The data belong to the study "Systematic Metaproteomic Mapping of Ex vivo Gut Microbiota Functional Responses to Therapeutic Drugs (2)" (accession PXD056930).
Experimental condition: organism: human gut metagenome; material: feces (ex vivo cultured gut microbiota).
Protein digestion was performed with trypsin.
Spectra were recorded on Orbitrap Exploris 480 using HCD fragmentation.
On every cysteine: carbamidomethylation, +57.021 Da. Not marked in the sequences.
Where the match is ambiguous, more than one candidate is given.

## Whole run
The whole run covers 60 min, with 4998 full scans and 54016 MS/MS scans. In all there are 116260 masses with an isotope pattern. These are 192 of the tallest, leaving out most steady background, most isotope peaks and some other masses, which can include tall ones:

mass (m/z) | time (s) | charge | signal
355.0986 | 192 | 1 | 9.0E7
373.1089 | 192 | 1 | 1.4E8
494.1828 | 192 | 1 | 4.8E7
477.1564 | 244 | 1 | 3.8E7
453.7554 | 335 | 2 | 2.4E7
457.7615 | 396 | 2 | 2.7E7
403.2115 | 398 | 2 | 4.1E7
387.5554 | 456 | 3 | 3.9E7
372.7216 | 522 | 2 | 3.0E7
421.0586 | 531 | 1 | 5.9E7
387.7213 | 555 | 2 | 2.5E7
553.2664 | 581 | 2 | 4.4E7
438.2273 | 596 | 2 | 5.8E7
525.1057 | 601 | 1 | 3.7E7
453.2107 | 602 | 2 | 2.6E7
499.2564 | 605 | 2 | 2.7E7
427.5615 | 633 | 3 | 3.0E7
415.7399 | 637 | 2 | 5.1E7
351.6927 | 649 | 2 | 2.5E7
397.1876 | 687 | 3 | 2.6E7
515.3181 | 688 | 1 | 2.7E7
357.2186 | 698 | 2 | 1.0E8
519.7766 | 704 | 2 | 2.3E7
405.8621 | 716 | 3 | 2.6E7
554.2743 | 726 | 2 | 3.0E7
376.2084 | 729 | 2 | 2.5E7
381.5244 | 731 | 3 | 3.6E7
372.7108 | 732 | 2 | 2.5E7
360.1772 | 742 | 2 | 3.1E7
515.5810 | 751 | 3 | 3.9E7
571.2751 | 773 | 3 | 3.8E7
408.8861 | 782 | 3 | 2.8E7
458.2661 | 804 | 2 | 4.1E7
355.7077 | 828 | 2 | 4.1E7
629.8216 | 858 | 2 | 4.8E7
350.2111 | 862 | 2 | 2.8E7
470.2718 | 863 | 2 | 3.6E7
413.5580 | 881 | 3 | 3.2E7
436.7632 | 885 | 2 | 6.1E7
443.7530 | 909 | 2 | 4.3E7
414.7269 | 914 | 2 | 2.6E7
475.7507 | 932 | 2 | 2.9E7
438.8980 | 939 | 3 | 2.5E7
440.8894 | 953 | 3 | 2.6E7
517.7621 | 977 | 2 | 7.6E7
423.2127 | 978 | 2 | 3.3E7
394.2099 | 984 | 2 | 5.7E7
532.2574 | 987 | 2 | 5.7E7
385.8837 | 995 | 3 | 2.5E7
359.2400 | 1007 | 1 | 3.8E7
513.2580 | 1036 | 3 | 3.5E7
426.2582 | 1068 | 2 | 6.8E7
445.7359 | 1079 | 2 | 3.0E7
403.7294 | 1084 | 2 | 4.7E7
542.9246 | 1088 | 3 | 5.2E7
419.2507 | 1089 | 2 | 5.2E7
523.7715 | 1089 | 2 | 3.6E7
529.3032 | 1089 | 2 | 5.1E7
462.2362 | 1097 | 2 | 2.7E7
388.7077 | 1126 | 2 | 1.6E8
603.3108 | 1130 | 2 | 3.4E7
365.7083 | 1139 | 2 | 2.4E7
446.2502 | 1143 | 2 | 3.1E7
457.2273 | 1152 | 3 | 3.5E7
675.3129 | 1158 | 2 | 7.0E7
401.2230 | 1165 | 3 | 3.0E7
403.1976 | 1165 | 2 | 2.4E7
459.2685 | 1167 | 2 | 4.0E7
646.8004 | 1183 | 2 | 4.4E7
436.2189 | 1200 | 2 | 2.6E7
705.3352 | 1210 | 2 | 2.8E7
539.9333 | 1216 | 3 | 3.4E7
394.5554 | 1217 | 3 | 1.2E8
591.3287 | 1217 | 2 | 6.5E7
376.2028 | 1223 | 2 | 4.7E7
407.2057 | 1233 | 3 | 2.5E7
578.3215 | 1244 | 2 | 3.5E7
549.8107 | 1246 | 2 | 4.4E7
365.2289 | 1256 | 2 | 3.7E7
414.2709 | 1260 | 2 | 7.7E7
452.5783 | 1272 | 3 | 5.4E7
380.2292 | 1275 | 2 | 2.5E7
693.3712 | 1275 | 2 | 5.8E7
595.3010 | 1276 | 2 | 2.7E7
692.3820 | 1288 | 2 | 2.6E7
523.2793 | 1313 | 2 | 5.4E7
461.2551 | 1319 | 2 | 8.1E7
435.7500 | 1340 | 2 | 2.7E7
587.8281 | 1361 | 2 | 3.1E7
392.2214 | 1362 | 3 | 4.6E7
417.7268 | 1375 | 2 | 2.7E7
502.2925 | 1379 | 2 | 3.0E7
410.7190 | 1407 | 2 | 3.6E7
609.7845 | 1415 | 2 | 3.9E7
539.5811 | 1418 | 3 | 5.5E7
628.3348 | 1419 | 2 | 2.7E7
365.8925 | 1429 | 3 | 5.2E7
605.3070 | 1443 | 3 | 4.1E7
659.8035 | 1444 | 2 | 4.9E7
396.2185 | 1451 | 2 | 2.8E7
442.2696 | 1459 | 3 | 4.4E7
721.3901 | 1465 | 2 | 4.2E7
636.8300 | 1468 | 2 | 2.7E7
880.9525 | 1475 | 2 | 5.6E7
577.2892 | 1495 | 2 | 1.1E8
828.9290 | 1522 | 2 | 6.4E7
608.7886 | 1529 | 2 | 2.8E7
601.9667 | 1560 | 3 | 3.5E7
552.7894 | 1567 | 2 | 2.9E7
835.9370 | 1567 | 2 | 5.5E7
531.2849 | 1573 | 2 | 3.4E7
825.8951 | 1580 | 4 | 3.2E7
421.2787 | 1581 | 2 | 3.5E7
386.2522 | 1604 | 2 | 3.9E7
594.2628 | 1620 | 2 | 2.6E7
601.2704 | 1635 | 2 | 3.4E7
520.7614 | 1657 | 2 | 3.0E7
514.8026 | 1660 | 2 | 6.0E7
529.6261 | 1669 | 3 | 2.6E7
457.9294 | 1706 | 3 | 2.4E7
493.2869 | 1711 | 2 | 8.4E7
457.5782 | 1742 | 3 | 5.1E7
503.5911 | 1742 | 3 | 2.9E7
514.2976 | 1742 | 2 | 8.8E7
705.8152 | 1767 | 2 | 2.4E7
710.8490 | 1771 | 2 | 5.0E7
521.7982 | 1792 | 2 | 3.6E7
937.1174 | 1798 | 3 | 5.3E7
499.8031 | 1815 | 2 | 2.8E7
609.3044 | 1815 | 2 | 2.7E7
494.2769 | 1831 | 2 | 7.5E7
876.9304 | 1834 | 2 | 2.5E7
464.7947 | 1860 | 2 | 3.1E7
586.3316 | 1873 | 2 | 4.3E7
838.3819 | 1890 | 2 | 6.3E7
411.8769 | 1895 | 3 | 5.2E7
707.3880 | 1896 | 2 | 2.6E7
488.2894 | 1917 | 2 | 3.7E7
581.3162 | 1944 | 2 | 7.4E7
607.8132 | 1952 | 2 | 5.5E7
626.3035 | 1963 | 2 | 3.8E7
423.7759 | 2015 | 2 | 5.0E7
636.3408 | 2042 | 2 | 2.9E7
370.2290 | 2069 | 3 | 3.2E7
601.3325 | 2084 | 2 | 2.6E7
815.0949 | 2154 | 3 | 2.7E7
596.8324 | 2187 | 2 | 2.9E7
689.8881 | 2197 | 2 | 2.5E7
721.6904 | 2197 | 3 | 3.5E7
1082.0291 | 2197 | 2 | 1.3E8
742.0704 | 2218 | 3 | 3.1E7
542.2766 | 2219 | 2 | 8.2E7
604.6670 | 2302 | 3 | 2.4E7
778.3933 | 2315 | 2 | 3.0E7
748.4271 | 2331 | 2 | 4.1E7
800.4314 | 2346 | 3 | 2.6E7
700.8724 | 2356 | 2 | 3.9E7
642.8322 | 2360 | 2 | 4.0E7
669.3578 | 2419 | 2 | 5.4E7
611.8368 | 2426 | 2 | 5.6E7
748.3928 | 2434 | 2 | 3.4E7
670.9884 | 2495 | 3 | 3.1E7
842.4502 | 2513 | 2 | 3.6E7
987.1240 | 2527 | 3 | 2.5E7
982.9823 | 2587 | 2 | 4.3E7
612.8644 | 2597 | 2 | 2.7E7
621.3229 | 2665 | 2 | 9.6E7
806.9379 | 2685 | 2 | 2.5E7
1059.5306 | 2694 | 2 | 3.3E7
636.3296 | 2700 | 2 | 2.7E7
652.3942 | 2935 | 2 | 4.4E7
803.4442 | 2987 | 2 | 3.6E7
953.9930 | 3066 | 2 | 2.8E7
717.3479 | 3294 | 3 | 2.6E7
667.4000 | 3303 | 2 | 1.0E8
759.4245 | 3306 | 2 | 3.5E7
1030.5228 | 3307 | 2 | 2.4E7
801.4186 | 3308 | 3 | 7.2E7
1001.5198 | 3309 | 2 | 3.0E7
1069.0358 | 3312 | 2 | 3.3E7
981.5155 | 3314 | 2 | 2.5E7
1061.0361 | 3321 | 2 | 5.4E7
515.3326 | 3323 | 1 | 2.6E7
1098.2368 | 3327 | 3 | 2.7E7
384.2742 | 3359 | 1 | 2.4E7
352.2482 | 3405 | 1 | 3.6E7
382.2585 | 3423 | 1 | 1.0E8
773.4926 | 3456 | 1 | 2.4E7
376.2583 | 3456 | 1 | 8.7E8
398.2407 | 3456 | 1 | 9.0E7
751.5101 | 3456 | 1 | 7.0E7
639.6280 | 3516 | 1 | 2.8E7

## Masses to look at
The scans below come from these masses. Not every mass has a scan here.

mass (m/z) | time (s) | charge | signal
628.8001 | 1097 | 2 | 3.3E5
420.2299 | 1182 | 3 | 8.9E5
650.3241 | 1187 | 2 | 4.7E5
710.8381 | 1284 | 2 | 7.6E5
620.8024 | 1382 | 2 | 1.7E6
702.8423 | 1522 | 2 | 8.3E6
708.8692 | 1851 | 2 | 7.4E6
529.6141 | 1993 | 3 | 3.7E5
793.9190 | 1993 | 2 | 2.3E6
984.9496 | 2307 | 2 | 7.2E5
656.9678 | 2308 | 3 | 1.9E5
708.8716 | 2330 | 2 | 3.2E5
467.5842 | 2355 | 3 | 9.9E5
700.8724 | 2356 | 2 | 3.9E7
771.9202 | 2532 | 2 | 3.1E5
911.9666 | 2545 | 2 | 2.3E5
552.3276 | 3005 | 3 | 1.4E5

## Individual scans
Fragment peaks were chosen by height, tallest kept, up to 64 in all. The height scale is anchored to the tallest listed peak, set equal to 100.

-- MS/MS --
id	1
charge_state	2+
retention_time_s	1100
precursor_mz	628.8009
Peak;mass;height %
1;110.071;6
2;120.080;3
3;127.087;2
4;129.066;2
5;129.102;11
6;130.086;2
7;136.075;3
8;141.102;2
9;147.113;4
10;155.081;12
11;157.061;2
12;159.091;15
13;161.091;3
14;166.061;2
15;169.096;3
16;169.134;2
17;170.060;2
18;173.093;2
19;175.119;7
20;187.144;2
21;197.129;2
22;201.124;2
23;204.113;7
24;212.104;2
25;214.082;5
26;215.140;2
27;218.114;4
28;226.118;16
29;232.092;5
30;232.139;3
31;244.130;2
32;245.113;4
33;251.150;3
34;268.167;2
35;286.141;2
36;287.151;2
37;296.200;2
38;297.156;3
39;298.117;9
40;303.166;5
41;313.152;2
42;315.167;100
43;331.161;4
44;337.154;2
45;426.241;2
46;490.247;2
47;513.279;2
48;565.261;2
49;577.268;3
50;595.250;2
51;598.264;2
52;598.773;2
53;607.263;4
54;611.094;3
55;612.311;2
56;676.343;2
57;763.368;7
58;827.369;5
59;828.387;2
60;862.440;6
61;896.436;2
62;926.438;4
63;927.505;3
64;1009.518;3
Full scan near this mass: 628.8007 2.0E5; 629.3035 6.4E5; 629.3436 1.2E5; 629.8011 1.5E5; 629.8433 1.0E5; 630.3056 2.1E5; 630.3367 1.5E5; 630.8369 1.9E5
Putative peptide: SSGVVSYSPAM[Oxidation]R
Assignment confidence: 0.90
Fragment ions: y1+ at 175.12, y4+ at 490.25, y7+ at 827.37, y8+ at 926.44, b3+ at 232.09, b4+ at 331.16, y5-CH4SO+ at 513.28, y6-CH4SO+ at 676.34, y7-CH4SO+ at 763.37, y8-CH4SO+ at 862.44, b2-H2O+ at 157.06, b3-H2O+ at 214.08, b4-H2O+ at 313.15, a4+ at 303.17, immonium Y at 136.08

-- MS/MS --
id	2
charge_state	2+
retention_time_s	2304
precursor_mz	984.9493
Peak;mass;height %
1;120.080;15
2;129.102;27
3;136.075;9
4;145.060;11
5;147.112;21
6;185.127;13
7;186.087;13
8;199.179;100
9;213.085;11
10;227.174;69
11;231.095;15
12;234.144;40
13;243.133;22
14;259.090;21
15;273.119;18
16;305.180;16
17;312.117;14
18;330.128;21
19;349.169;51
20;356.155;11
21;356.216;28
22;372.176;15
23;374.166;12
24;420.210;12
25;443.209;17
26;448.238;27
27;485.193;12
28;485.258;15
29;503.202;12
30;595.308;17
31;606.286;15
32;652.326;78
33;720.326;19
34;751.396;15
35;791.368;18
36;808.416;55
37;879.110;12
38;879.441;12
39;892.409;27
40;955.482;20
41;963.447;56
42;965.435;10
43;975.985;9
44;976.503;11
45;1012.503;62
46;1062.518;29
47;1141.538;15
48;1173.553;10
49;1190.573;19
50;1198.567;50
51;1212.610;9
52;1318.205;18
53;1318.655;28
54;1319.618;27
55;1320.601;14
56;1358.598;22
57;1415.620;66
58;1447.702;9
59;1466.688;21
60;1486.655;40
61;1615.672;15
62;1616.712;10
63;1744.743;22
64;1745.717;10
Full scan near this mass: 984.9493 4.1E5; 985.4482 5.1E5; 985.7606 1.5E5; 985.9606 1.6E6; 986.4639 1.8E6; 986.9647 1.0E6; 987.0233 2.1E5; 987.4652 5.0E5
Putative peptide: SGQTEFEQVATANWDSAK
Assignment confidence: 0.99
Fragment ions: y1+ at 147.11, y3+ at 305.18, y4+ at 420.21, y5+ at 606.29, y6+ at 720.33, y7+ at 791.37, y8+ at 892.41, y9+ at 963.45, y10+ at 1062.52, y11+ at 1190.57, y12+ at 1319.62, y13+ at 1466.69, b2+ at 145.06, b3+ at 273.12, b4+ at 374.17, b5+ at 503.20, y1-H2O+ at 129.10, y11-NH3+ at 1173.55, b4-H2O+ at 356.16, b5-H2O+ at 485.19, immonium F at 120.08

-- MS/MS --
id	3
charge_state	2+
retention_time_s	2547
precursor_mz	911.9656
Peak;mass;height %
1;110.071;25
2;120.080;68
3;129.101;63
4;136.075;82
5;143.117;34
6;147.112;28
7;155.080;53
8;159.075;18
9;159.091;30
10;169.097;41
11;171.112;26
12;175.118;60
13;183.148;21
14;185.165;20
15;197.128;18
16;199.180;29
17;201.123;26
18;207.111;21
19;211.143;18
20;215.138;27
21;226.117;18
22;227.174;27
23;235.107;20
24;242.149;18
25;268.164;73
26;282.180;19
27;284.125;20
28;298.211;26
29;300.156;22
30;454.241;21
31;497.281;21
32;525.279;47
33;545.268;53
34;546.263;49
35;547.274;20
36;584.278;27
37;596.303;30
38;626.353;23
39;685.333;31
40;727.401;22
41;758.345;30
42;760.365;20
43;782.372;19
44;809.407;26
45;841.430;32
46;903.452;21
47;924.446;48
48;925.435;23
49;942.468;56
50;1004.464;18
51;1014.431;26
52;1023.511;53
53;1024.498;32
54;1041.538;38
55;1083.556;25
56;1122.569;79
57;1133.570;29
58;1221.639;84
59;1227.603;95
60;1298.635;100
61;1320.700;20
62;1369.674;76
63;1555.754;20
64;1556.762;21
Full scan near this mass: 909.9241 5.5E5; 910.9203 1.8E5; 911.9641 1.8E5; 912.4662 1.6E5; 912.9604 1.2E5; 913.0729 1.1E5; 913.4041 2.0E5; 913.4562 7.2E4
Putative peptide: PGLWAAGEVTGVTHGTNR
Assignment confidence: 0.99
Fragment ions: y1+ at 175.12, y6+ at 685.33, y8+ at 841.43, y9+ at 942.47, y10+ at 1041.54, y12+ at 1227.60, y13+ at 1298.64, y14+ at 1369.67, y15+ at 1555.75, b2+ at 155.08, b3+ at 268.16, b4+ at 454.24, b5+ at 525.28, b8+ at 782.37, y9-NH3+ at 925.44, a5+ at 497.28, precursor-NH3++ at 903.45, int(GL-CO) at 143.12, int(TG) at 159.08, int(GL) at 171.11, int(VT) at 201.12, immonium H at 110.07, immonium W at 159.09, y15+ iso1 at 1556.76

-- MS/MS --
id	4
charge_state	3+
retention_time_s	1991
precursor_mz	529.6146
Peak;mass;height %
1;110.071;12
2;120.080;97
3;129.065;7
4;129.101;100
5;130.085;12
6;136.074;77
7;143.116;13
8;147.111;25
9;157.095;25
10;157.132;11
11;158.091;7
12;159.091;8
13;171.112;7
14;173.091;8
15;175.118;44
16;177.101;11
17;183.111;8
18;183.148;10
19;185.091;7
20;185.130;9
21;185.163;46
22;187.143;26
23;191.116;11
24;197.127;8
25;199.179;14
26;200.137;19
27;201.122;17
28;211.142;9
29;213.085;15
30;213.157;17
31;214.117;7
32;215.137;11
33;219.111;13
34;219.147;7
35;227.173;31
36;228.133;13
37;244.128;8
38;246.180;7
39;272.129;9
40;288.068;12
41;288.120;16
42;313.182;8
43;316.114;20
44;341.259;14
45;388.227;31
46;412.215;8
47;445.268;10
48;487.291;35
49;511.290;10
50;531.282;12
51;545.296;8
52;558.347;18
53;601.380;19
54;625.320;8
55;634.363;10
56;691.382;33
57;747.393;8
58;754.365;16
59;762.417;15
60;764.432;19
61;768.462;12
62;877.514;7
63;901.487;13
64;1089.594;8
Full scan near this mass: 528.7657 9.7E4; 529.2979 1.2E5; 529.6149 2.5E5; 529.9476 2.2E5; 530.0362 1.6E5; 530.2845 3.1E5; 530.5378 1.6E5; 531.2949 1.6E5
Putative peptide: SPVQVNEAAGFVVNR
Assignment confidence: 0.99
Fragment ions: y1+ at 175.12, y3+ at 388.23, y4+ at 487.29, y5+ at 634.36, y6+ at 691.38, y7+ at 762.42, b2+ at 185.09, b4+ at 412.22, b6+ at 625.32, b7+ at 754.37, y1-NH3+ at 158.09, y2-NH3+ at 272.13, a2+ at 157.10, int(VVN) at 313.18, immonium F at 120.08

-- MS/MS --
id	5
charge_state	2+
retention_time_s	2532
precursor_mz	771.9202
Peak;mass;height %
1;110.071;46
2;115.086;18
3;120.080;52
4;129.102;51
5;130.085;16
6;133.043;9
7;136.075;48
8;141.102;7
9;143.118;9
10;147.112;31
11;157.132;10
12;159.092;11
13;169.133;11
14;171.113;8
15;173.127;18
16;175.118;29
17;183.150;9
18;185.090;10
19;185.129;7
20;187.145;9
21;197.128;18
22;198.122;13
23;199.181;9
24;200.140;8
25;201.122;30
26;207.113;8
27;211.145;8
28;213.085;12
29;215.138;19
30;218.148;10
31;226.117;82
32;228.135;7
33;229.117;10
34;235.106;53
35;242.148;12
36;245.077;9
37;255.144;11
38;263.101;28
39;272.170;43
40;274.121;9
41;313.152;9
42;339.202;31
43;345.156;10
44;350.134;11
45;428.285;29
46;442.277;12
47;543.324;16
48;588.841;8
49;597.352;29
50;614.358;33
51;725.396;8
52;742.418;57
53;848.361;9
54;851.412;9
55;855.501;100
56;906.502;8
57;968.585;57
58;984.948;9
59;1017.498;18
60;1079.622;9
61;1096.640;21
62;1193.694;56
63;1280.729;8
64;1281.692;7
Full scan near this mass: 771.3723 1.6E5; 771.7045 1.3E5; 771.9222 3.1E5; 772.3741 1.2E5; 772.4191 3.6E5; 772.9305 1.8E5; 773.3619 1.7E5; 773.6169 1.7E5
Putative peptide: DFSPQILQATGIPR
Assignment confidence: 0.99
Fragment ions: y1+ at 175.12, y2+ at 272.17, y4+ at 442.28, y5+ at 543.32, y6+ at 614.36, y7+ at 742.42, y8+ at 855.50, y9+ at 968.59, y10+ at 1096.64, y11+ at 1193.69, y11++ at 597.35, y12+ at 1280.73, b2+ at 263.10, b3+ at 350.13, y2-NH3+ at 255.14, y7-NH3+ at 725.40, y10-NH3+ at 1079.62, y11-NH3++ at 588.84, a2+ at 235.11, int(GI-CO) at 143.12, int(GI) at 171.11, int(IP-CO) at 183.15, int(SP) at 185.09, int(PQ-CO) at 198.12, int(IP) at 211.15, int(PQ) at 226.12, int(QI) at 242.15, int(SPQ) at 313.15, int(PQI) at 339.20, immonium F at 120.08

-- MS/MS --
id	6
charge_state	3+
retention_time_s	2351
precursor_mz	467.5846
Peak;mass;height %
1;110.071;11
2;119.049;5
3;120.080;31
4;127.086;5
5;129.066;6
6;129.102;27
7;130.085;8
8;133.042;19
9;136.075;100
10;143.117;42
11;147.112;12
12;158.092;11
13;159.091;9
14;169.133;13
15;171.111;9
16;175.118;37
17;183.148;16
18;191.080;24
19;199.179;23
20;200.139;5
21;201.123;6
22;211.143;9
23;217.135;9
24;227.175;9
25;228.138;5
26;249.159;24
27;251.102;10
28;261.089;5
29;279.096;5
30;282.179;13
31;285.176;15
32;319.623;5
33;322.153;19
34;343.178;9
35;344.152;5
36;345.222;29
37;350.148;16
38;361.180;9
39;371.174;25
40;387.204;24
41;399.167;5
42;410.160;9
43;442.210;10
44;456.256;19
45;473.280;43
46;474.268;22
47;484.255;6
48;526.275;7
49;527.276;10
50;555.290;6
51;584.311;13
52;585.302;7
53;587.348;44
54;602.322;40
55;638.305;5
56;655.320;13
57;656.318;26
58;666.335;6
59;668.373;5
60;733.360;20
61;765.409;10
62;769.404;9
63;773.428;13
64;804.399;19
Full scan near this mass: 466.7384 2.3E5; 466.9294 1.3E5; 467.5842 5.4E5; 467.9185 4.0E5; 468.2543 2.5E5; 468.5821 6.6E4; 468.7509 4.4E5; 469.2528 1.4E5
Putative peptide: LICPIAMEQGLR
Assignment confidence: 0.99
Fragment ions: y1+ at 175.12, y3+ at 345.22, y4+ at 473.28, y5+ at 602.32, y6+ at 733.36, y7+ at 804.40, b2+ at 227.18, b3+ at 387.20, b4+ at 484.26, b6+ at 668.37, y1-NH3+ at 158.09, y4-NH3+ at 456.26, y5-H2O+ at 584.31, a2+ at 199.18, int(PIA) at 282.18, int(ICP) at 371.17, int(CPIA) at 442.21, immonium C(cam) at 133.04

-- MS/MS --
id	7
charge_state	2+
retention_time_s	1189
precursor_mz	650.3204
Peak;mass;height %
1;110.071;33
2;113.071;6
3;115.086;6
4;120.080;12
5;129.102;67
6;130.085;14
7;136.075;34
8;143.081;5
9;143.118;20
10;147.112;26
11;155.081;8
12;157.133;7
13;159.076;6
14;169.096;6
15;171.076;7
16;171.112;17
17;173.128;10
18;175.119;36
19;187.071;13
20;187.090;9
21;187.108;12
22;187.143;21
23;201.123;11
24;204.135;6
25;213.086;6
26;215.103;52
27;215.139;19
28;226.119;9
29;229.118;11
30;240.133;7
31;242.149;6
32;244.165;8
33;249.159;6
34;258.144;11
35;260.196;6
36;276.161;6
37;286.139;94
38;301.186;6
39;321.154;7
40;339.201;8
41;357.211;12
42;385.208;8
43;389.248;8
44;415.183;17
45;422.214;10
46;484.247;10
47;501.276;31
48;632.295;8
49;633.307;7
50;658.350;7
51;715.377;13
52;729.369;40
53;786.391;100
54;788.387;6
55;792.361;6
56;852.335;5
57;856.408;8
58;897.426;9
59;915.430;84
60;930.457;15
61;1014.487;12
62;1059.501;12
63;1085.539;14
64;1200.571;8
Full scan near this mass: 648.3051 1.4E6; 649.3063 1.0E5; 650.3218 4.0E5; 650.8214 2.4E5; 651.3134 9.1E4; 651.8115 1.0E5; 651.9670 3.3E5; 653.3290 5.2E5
Putative peptide: VDAVEGPMPQTR
Assignment confidence: 0.99
Fragment ions: y1+ at 175.12, y4+ at 501.28, y6+ at 729.37, y7+ at 786.39, y8+ at 915.43, y10+ at 1085.54, y11+ at 1200.57, b2+ at 215.10, b3+ at 286.14, b4+ at 385.21, y4-NH3+ at 484.25, y8-H2O+ at 897.43, a2+ at 187.11, a3+ at 258.14, a4+ at 357.21, int(AV-CO) at 143.12, int(GP) at 155.08, int(DA-CO) at 159.08, int(AV) at 171.11, int(DA) at 187.07, int(VE-CO) at 201.12, int(PQ) at 226.12, int(VE) at 229.12, int(DAVE) at 415.18

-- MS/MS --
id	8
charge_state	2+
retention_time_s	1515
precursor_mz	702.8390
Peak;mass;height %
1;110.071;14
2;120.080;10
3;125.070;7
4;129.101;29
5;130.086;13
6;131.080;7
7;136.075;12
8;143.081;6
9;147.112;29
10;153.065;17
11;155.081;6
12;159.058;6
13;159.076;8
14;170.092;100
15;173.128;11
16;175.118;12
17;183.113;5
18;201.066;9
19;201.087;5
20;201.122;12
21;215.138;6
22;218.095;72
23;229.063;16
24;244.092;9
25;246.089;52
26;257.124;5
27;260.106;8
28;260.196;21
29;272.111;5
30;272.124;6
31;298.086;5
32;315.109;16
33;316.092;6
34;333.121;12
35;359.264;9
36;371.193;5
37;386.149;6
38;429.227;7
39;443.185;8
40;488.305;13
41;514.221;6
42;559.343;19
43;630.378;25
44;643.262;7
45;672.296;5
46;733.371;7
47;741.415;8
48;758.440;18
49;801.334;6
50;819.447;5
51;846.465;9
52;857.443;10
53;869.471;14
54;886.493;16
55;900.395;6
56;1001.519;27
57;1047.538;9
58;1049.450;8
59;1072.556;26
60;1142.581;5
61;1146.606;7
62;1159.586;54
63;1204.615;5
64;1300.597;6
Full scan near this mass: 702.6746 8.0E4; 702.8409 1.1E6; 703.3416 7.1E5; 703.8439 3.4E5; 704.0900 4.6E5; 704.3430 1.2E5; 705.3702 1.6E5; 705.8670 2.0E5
Putative peptide: NMSADQQAAEVLK
Assignment confidence: 0.99
Fragment ions: y1+ at 147.11, y2+ at 260.20, y3+ at 359.26, y4+ at 488.31, y5+ at 559.34, y6+ at 630.38, y7+ at 758.44, y8+ at 886.49, y9+ at 1001.52, y10+ at 1072.56, y11+ at 1159.59, b2+ at 246.09, b3+ at 333.12, y1-H2O+ at 129.10, y1-NH3+ at 130.09, y7-NH3+ at 741.42, y8-NH3+ at 869.47, b2-NH3+ at 229.06, b3-H2O+ at 315.11, b3-NH3+ at 316.09, b4-H2O+ at 386.15, a2+ at 218.10, int(SA-CO) at 131.08, int(AA) at 143.08, int(SA) at 159.08, int(AE) at 201.09, int(DQ) at 244.09, int(QQ) at 257.12, int(AAE) at 272.12, int(AAEV) at 371.19, int(ADQQ) at 443.19

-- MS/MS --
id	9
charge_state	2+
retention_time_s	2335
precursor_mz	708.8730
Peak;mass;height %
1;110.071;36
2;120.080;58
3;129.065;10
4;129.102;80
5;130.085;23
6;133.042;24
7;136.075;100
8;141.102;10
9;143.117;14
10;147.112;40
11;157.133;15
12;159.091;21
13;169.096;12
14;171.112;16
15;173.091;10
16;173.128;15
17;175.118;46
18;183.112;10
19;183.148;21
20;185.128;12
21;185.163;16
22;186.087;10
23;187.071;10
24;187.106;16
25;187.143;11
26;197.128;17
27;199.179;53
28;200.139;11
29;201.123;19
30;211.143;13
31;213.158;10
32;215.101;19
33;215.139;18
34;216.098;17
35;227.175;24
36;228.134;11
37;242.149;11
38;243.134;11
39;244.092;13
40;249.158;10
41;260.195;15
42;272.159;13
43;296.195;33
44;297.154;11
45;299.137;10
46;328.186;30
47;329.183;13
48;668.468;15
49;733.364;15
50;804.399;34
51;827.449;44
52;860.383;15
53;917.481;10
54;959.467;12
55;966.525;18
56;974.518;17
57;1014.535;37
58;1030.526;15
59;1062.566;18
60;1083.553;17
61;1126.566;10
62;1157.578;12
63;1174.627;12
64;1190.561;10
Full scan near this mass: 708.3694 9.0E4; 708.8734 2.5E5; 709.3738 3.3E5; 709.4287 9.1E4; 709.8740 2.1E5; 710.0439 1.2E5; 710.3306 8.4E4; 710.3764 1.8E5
Against scan 6, this peptide measures about 16.00 Da heavier. The peaks in common include scan 6's b2+, y1+, y6+ and y7+.
Putative peptide: LICP[Oxidation]IAMEQGLR
Assignment confidence: 0.60
Other possibilities: LICPIAM[Oxidation]EQGLR, probability 0.35
Positional isomers that this scan does not fully resolve.
Fragment ions for the leading candidate: y1+ at 175.12, y6+ at 733.36, y7+ at 804.40, y8+ at 917.48, y9+ at 1030.53, y10+ at 1190.56, b2+ at 227.18, a2+ at 199.18, immonium C(cam) at 133.04

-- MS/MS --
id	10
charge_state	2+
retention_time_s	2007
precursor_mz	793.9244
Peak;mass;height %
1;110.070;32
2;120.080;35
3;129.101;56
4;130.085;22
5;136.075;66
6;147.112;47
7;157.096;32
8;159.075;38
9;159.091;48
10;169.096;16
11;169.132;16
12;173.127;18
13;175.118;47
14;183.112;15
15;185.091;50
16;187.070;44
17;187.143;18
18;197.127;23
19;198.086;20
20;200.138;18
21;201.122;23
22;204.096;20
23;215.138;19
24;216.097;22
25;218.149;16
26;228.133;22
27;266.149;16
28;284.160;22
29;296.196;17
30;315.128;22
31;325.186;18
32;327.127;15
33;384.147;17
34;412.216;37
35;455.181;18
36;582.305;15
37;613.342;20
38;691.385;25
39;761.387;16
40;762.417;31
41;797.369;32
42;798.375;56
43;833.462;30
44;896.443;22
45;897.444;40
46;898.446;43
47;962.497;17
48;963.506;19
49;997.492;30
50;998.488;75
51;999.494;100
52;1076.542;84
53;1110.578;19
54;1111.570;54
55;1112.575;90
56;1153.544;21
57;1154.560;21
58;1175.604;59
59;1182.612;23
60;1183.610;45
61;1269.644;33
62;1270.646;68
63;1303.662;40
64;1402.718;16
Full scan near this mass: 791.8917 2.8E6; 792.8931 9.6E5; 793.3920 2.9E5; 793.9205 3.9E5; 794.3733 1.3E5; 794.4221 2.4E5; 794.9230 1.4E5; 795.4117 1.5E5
Same neutral mass as scan 4, at another charge and at about the same time. Shared peaks include that scan's b2+, b4+, y1+, y6+ and y7+.
Putative peptide: SPVQVNEAAGFVVNR
Assignment confidence: 0.90
Fragment ions: y1+ at 175.12, y6+ at 691.39, y7+ at 762.42, y8+ at 833.46, y9+ at 962.50, y10+ at 1076.54, y11+ at 1175.60, y12+ at 1303.66, y13+ at 1402.72, b2+ at 185.09, b3+ at 284.16, b4+ at 412.22, b9+ at 896.44, b3-H2O+ at 266.15, a2+ at 157.10, int(NEA) at 315.13, int(PVQ) at 325.19, immonium F at 120.08, y9+ iso1 at 963.51

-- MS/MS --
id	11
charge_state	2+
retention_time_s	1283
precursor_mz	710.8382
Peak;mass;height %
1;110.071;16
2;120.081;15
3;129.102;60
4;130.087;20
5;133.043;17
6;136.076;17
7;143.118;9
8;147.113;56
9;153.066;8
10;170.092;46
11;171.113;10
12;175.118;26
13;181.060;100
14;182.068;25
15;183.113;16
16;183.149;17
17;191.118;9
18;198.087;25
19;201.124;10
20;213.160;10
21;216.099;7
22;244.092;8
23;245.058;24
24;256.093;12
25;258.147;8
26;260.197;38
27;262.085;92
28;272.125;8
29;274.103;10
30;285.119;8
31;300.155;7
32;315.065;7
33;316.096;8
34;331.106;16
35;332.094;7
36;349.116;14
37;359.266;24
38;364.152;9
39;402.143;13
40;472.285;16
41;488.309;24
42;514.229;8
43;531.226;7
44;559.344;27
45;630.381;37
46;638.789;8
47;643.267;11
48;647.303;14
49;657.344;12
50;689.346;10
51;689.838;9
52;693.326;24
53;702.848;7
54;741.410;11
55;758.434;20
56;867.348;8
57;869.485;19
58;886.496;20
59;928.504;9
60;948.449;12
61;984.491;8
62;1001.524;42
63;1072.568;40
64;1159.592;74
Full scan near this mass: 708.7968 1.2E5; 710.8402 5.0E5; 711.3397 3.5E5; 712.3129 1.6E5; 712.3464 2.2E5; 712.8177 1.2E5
Compared with scan 8, this peptide measures about 16.00 Da heavier. The peaks in common include that scan's y4+, y5+, y6+, y7+, y8+, y9+, y10+ and y11+. Shifted by that mass: that scan's b2+ to 262.09, b3+ to 349.12.
Putative peptide: NM[Oxidation]SADQQAAEVLK
Assignment confidence: 0.99
Fragment ions: y1+ at 147.11, y2+ at 260.20, y3+ at 359.27, y4+ at 488.31, y5+ at 559.34, y6+ at 630.38, y7+ at 758.43, y8+ at 886.50, y9+ at 1001.52, y10+ at 1072.57, y11+ at 1159.59, b2+ at 262.09, b3+ at 349.12, y1-H2O+ at 129.10, y1-NH3+ at 130.09, y7-NH3+ at 741.41, y9-NH3+ at 984.49, b2-CH4SO+ at 198.09, b2-NH3+ at 245.06, b3-CH4SO+ at 285.12, b3-H2O+ at 331.11, b3-NH3+ at 332.09, b4-H2O+ at 402.14, int(VL) at 213.16, int(DQ-CO) at 216.10, int(DQ) at 244.09, int(SAD-H2O) at 256.09, int(AAE) at 272.13, int(SAD) at 274.10, int(AEV) at 300.16

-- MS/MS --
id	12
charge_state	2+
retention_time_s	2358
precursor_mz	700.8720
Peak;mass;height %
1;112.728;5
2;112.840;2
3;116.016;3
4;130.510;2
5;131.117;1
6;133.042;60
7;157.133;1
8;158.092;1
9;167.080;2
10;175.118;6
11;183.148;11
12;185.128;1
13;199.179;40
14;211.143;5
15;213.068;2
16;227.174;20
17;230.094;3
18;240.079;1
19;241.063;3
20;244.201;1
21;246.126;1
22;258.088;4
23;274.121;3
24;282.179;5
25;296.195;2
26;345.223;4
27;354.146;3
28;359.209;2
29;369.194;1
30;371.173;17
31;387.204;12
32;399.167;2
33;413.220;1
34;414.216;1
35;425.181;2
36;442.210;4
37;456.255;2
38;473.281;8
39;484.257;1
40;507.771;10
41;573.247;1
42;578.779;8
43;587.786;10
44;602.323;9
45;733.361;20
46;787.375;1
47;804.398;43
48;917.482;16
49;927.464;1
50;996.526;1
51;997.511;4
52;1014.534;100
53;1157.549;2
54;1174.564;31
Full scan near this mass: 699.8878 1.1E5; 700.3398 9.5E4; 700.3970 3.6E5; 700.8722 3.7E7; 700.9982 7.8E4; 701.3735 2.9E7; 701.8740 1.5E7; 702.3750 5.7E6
Same neutral mass as scan 6, in a different charge state and at about the same time. Recurring here: that scan's b3+, b4+, y1+, y3+, y4+, y5+, y6+ and y7+.
Putative peptide: LICPIAMEQGLR
Assignment confidence: 0.99
Fragment ions: y1+ at 175.12, y3+ at 345.22, y4+ at 473.28, y5+ at 602.32, y6+ at 733.36, y7+ at 804.40, y8+ at 917.48, y9+ at 1014.53, y9++ at 507.77, y10+ at 1174.56, y10++ at 587.79, b2+ at 227.17, b3+ at 387.20, b4+ at 484.26, y1-NH3+ at 158.09, y4-NH3+ at 456.26, y7-NH3+ at 787.38, y9-H2O+ at 996.53, y9-NH3+ at 997.51, y10-H2O++ at 578.78, b3-H2O+ at 369.19, a2+ at 199.18, a3+ at 359.21, int(IA-CO) at 157.13, int(PI-CO) at 183.15, int(IA) at 185.13, int(PI) at 211.14, int(CP-CO) at 230.09, int(IC-CO) at 246.13, int(CP) at 258.09, int(IC) at 274.12, int(PIA) at 282.18, int(ICP) at 371.17, int(PIAM) at 413.22, int(CPIA) at 442.21, immonium C(cam) at 133.04

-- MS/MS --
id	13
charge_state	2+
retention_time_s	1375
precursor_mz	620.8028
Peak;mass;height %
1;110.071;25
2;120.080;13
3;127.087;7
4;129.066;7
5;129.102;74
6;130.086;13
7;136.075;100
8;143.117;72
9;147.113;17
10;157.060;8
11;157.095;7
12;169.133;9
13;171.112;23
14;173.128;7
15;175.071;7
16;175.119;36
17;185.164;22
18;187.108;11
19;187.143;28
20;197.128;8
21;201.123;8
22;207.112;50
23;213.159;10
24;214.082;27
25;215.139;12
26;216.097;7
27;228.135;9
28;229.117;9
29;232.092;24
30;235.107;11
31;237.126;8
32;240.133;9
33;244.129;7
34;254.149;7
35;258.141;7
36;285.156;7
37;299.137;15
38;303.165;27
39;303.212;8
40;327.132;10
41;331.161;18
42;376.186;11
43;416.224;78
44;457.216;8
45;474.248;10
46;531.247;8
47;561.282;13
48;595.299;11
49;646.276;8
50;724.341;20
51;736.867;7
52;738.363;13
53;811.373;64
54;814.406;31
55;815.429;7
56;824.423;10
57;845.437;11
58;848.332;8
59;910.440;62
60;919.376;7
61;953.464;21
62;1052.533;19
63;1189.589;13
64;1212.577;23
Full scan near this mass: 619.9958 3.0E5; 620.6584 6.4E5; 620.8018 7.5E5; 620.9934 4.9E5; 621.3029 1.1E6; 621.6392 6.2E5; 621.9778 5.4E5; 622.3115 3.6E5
Compared with scan 1, the neutral mass is about 16.00 Da lighter. Shared peaks include that scan's b3+, b4+ and y1+. Moved by the same mass: scan 1's y4+ to 474.25, y7+ to 811.37, y8+ to 910.44.
Putative peptide: SSGVVSYSPAMR
Assignment confidence: 0.99
Fragment ions: y1+ at 175.12, y4+ at 474.25, y5+ at 561.28, y6+ at 724.34, y7+ at 811.37, y8+ at 910.44, b2+ at 175.07, b3+ at 232.09, b4+ at 331.16, y4-NH3+ at 457.22, b2-H2O+ at 157.06, b3-H2O+ at 214.08, a4+ at 303.17, int(SGV) at 244.13, immonium Y at 136.08

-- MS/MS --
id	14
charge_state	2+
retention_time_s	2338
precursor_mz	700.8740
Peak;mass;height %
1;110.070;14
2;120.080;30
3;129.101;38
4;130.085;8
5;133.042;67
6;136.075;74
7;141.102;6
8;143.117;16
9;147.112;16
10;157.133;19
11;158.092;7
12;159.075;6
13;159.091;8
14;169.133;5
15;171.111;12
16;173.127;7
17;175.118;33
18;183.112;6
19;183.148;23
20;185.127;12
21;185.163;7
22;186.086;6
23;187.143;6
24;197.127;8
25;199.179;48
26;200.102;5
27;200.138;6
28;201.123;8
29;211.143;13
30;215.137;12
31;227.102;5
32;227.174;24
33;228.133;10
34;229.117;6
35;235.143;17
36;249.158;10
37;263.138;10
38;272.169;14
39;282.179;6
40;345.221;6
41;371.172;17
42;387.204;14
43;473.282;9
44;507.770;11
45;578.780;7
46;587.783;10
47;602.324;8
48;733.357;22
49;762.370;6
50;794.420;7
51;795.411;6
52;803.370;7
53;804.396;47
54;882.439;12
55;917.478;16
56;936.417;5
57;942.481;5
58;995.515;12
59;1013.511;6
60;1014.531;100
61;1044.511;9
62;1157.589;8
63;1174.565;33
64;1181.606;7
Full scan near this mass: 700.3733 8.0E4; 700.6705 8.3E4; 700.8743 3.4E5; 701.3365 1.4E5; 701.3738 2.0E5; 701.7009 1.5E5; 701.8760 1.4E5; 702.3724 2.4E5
The same neutral mass as scan 6, in a different charge state and at about the same time. Recurring here: scan 6's b2+, b3+, y1+, y3+, y4+, y5+, y6+ and y7+.
Putative peptide: LICPIAMEQGLR
Assignment confidence: 0.99
Fragment ions: y1+ at 175.12, y3+ at 345.22, y4+ at 473.28, y5+ at 602.32, y6+ at 733.36, y7+ at 804.40, y8+ at 917.48, y9+ at 1014.53, y9++ at 507.77, y10+ at 1174.57, y10++ at 587.78, b2+ at 227.17, b3+ at 387.20, y1-NH3+ at 158.09, y10-H2O++ at 578.78, a2+ at 199.18, int(PIA) at 282.18, int(ICP) at 371.17, immonium C(cam) at 133.04

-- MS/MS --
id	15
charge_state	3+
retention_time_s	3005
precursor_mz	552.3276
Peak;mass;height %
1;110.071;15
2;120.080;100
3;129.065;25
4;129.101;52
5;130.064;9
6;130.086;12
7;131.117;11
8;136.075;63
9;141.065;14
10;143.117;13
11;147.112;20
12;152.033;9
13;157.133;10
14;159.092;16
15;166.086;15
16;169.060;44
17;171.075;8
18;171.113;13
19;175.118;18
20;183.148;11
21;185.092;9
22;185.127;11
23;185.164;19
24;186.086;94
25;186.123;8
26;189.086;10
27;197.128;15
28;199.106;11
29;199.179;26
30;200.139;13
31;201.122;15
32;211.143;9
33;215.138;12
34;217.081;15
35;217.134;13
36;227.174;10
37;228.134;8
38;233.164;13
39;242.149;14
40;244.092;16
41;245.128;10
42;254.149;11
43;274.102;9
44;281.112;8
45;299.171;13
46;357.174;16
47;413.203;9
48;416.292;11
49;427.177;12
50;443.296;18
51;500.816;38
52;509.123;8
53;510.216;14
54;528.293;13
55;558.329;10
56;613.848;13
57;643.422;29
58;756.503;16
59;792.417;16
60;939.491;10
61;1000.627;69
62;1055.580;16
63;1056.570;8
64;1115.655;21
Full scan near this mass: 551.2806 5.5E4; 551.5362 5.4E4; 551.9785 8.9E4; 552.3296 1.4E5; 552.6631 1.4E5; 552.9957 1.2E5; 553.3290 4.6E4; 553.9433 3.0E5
Putative peptide: GQLLQDPFLNILRK
Assignment confidence: 0.99
Fragment ions: y1+ at 147.11, y3+ at 416.29, y5+ at 643.42, y6+ at 756.50, y8+ at 1000.63, y8++ at 500.82, y9+ at 1115.66, y9++ at 558.33, b2+ at 186.09, b3+ at 299.17, y1-H2O+ at 129.10, y1-NH3+ at 130.09, y3-NH3++ at 200.14, y10-NH3++ at 613.85, b2-NH3+ at 169.06, int(LL-CO) at 199.18, int(PF-CO) at 217.13, int(LL) at 227.17, int(LN) at 228.13, int(QL) at 242.15, int(QD) at 244.09, int(PF) at 245.13, int(LQD) at 357.17, immonium F at 120.08

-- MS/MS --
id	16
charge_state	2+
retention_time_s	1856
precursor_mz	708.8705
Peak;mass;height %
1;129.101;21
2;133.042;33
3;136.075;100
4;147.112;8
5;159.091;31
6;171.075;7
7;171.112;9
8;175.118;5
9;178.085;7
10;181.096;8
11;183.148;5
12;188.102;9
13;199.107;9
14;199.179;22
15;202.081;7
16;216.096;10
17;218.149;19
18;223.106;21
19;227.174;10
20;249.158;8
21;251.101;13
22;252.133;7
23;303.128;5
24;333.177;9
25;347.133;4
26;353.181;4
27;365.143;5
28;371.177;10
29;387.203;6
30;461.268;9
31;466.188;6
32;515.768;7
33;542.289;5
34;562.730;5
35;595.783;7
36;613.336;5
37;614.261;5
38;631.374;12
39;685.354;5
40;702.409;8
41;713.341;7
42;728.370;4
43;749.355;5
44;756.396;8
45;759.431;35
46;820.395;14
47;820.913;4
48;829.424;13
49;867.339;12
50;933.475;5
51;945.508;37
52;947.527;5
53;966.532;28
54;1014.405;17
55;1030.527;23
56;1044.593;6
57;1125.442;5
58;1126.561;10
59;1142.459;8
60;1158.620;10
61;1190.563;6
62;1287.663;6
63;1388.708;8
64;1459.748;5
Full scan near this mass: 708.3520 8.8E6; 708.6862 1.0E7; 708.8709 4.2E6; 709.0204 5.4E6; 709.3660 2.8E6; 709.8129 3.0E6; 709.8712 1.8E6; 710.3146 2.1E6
Relative to scan 14, the neutral mass is about 15.99 Da heavier. The peaks in common include scan 14's b2+, b3+ and y1+. Moved by the same mass, divided by the ion's charge: that scan's y6+ to 749.36, y7+ to 820.40, y8+ to 933.48, y9+ to 1030.53, y9++ to 515.77.
Putative peptide: LICPIAM[Oxidation]EQGLR
Assignment confidence: 0.90
Fragment ions: y1+ at 175.12, y6+ at 749.36, y7+ at 820.40, y8+ at 933.48, y9+ at 1030.53, y9++ at 515.77, y10+ at 1190.56, y10++ at 595.78, b2+ at 227.17, b3+ at 387.20, y6-CH4SO+ at 685.35, y7-CH4SO+ at 756.40, y9-CH4SO+ at 966.53, y10-CH4SO+ at 1126.56, a2+ at 199.18, immonium C(cam) at 133.04
Probable second peptide in the scan: YSNTPTATENVWGAGLKDAK, 3+, precursor 708.35. Ions: y1+ at 147.11, y2+ at 218.15, b2+ at 251.10, y3+ at 333.18, b3+ at 365.14, y4+ at 461.27, b4+ at 466.19, y6+ at 631.37, y7+ at 702.41, y8+ at 759.43, y9+ at 945.51, y11+ at 1158.62, y12+ at 1287.66, y13+ at 1388.71, y14+ at 1459.75

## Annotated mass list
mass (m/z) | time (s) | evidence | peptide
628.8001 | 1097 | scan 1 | SSGVVSYSPAM[Oxidation]R
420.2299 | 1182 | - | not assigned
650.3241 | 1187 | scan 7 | VDAVEGPMPQTR
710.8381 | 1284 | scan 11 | NM[Oxidation]SADQQAAEVLK
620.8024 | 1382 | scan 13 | SSGVVSYSPAMR
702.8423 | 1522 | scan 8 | NMSADQQAAEVLK
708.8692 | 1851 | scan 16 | LICPIAM[Oxidation]EQGLR
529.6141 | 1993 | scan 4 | SPVQVNEAAGFVVNR
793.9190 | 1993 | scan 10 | SPVQVNEAAGFVVNR
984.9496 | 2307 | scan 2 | SGQTEFEQVATANWDSAK
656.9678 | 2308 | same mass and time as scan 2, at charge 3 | SGQTEFEQVATANWDSAK
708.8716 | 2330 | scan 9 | LICP[Oxidation]IAMEQGLR (site uncertain)
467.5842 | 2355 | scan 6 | LICPIAMEQGLR
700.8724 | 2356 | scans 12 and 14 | LICPIAMEQGLR
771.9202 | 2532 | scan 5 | DFSPQILQATGIPR
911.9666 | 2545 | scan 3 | PGLWAAGEVTGVTHGTNR
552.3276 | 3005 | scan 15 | GQLLQDPFLNILRK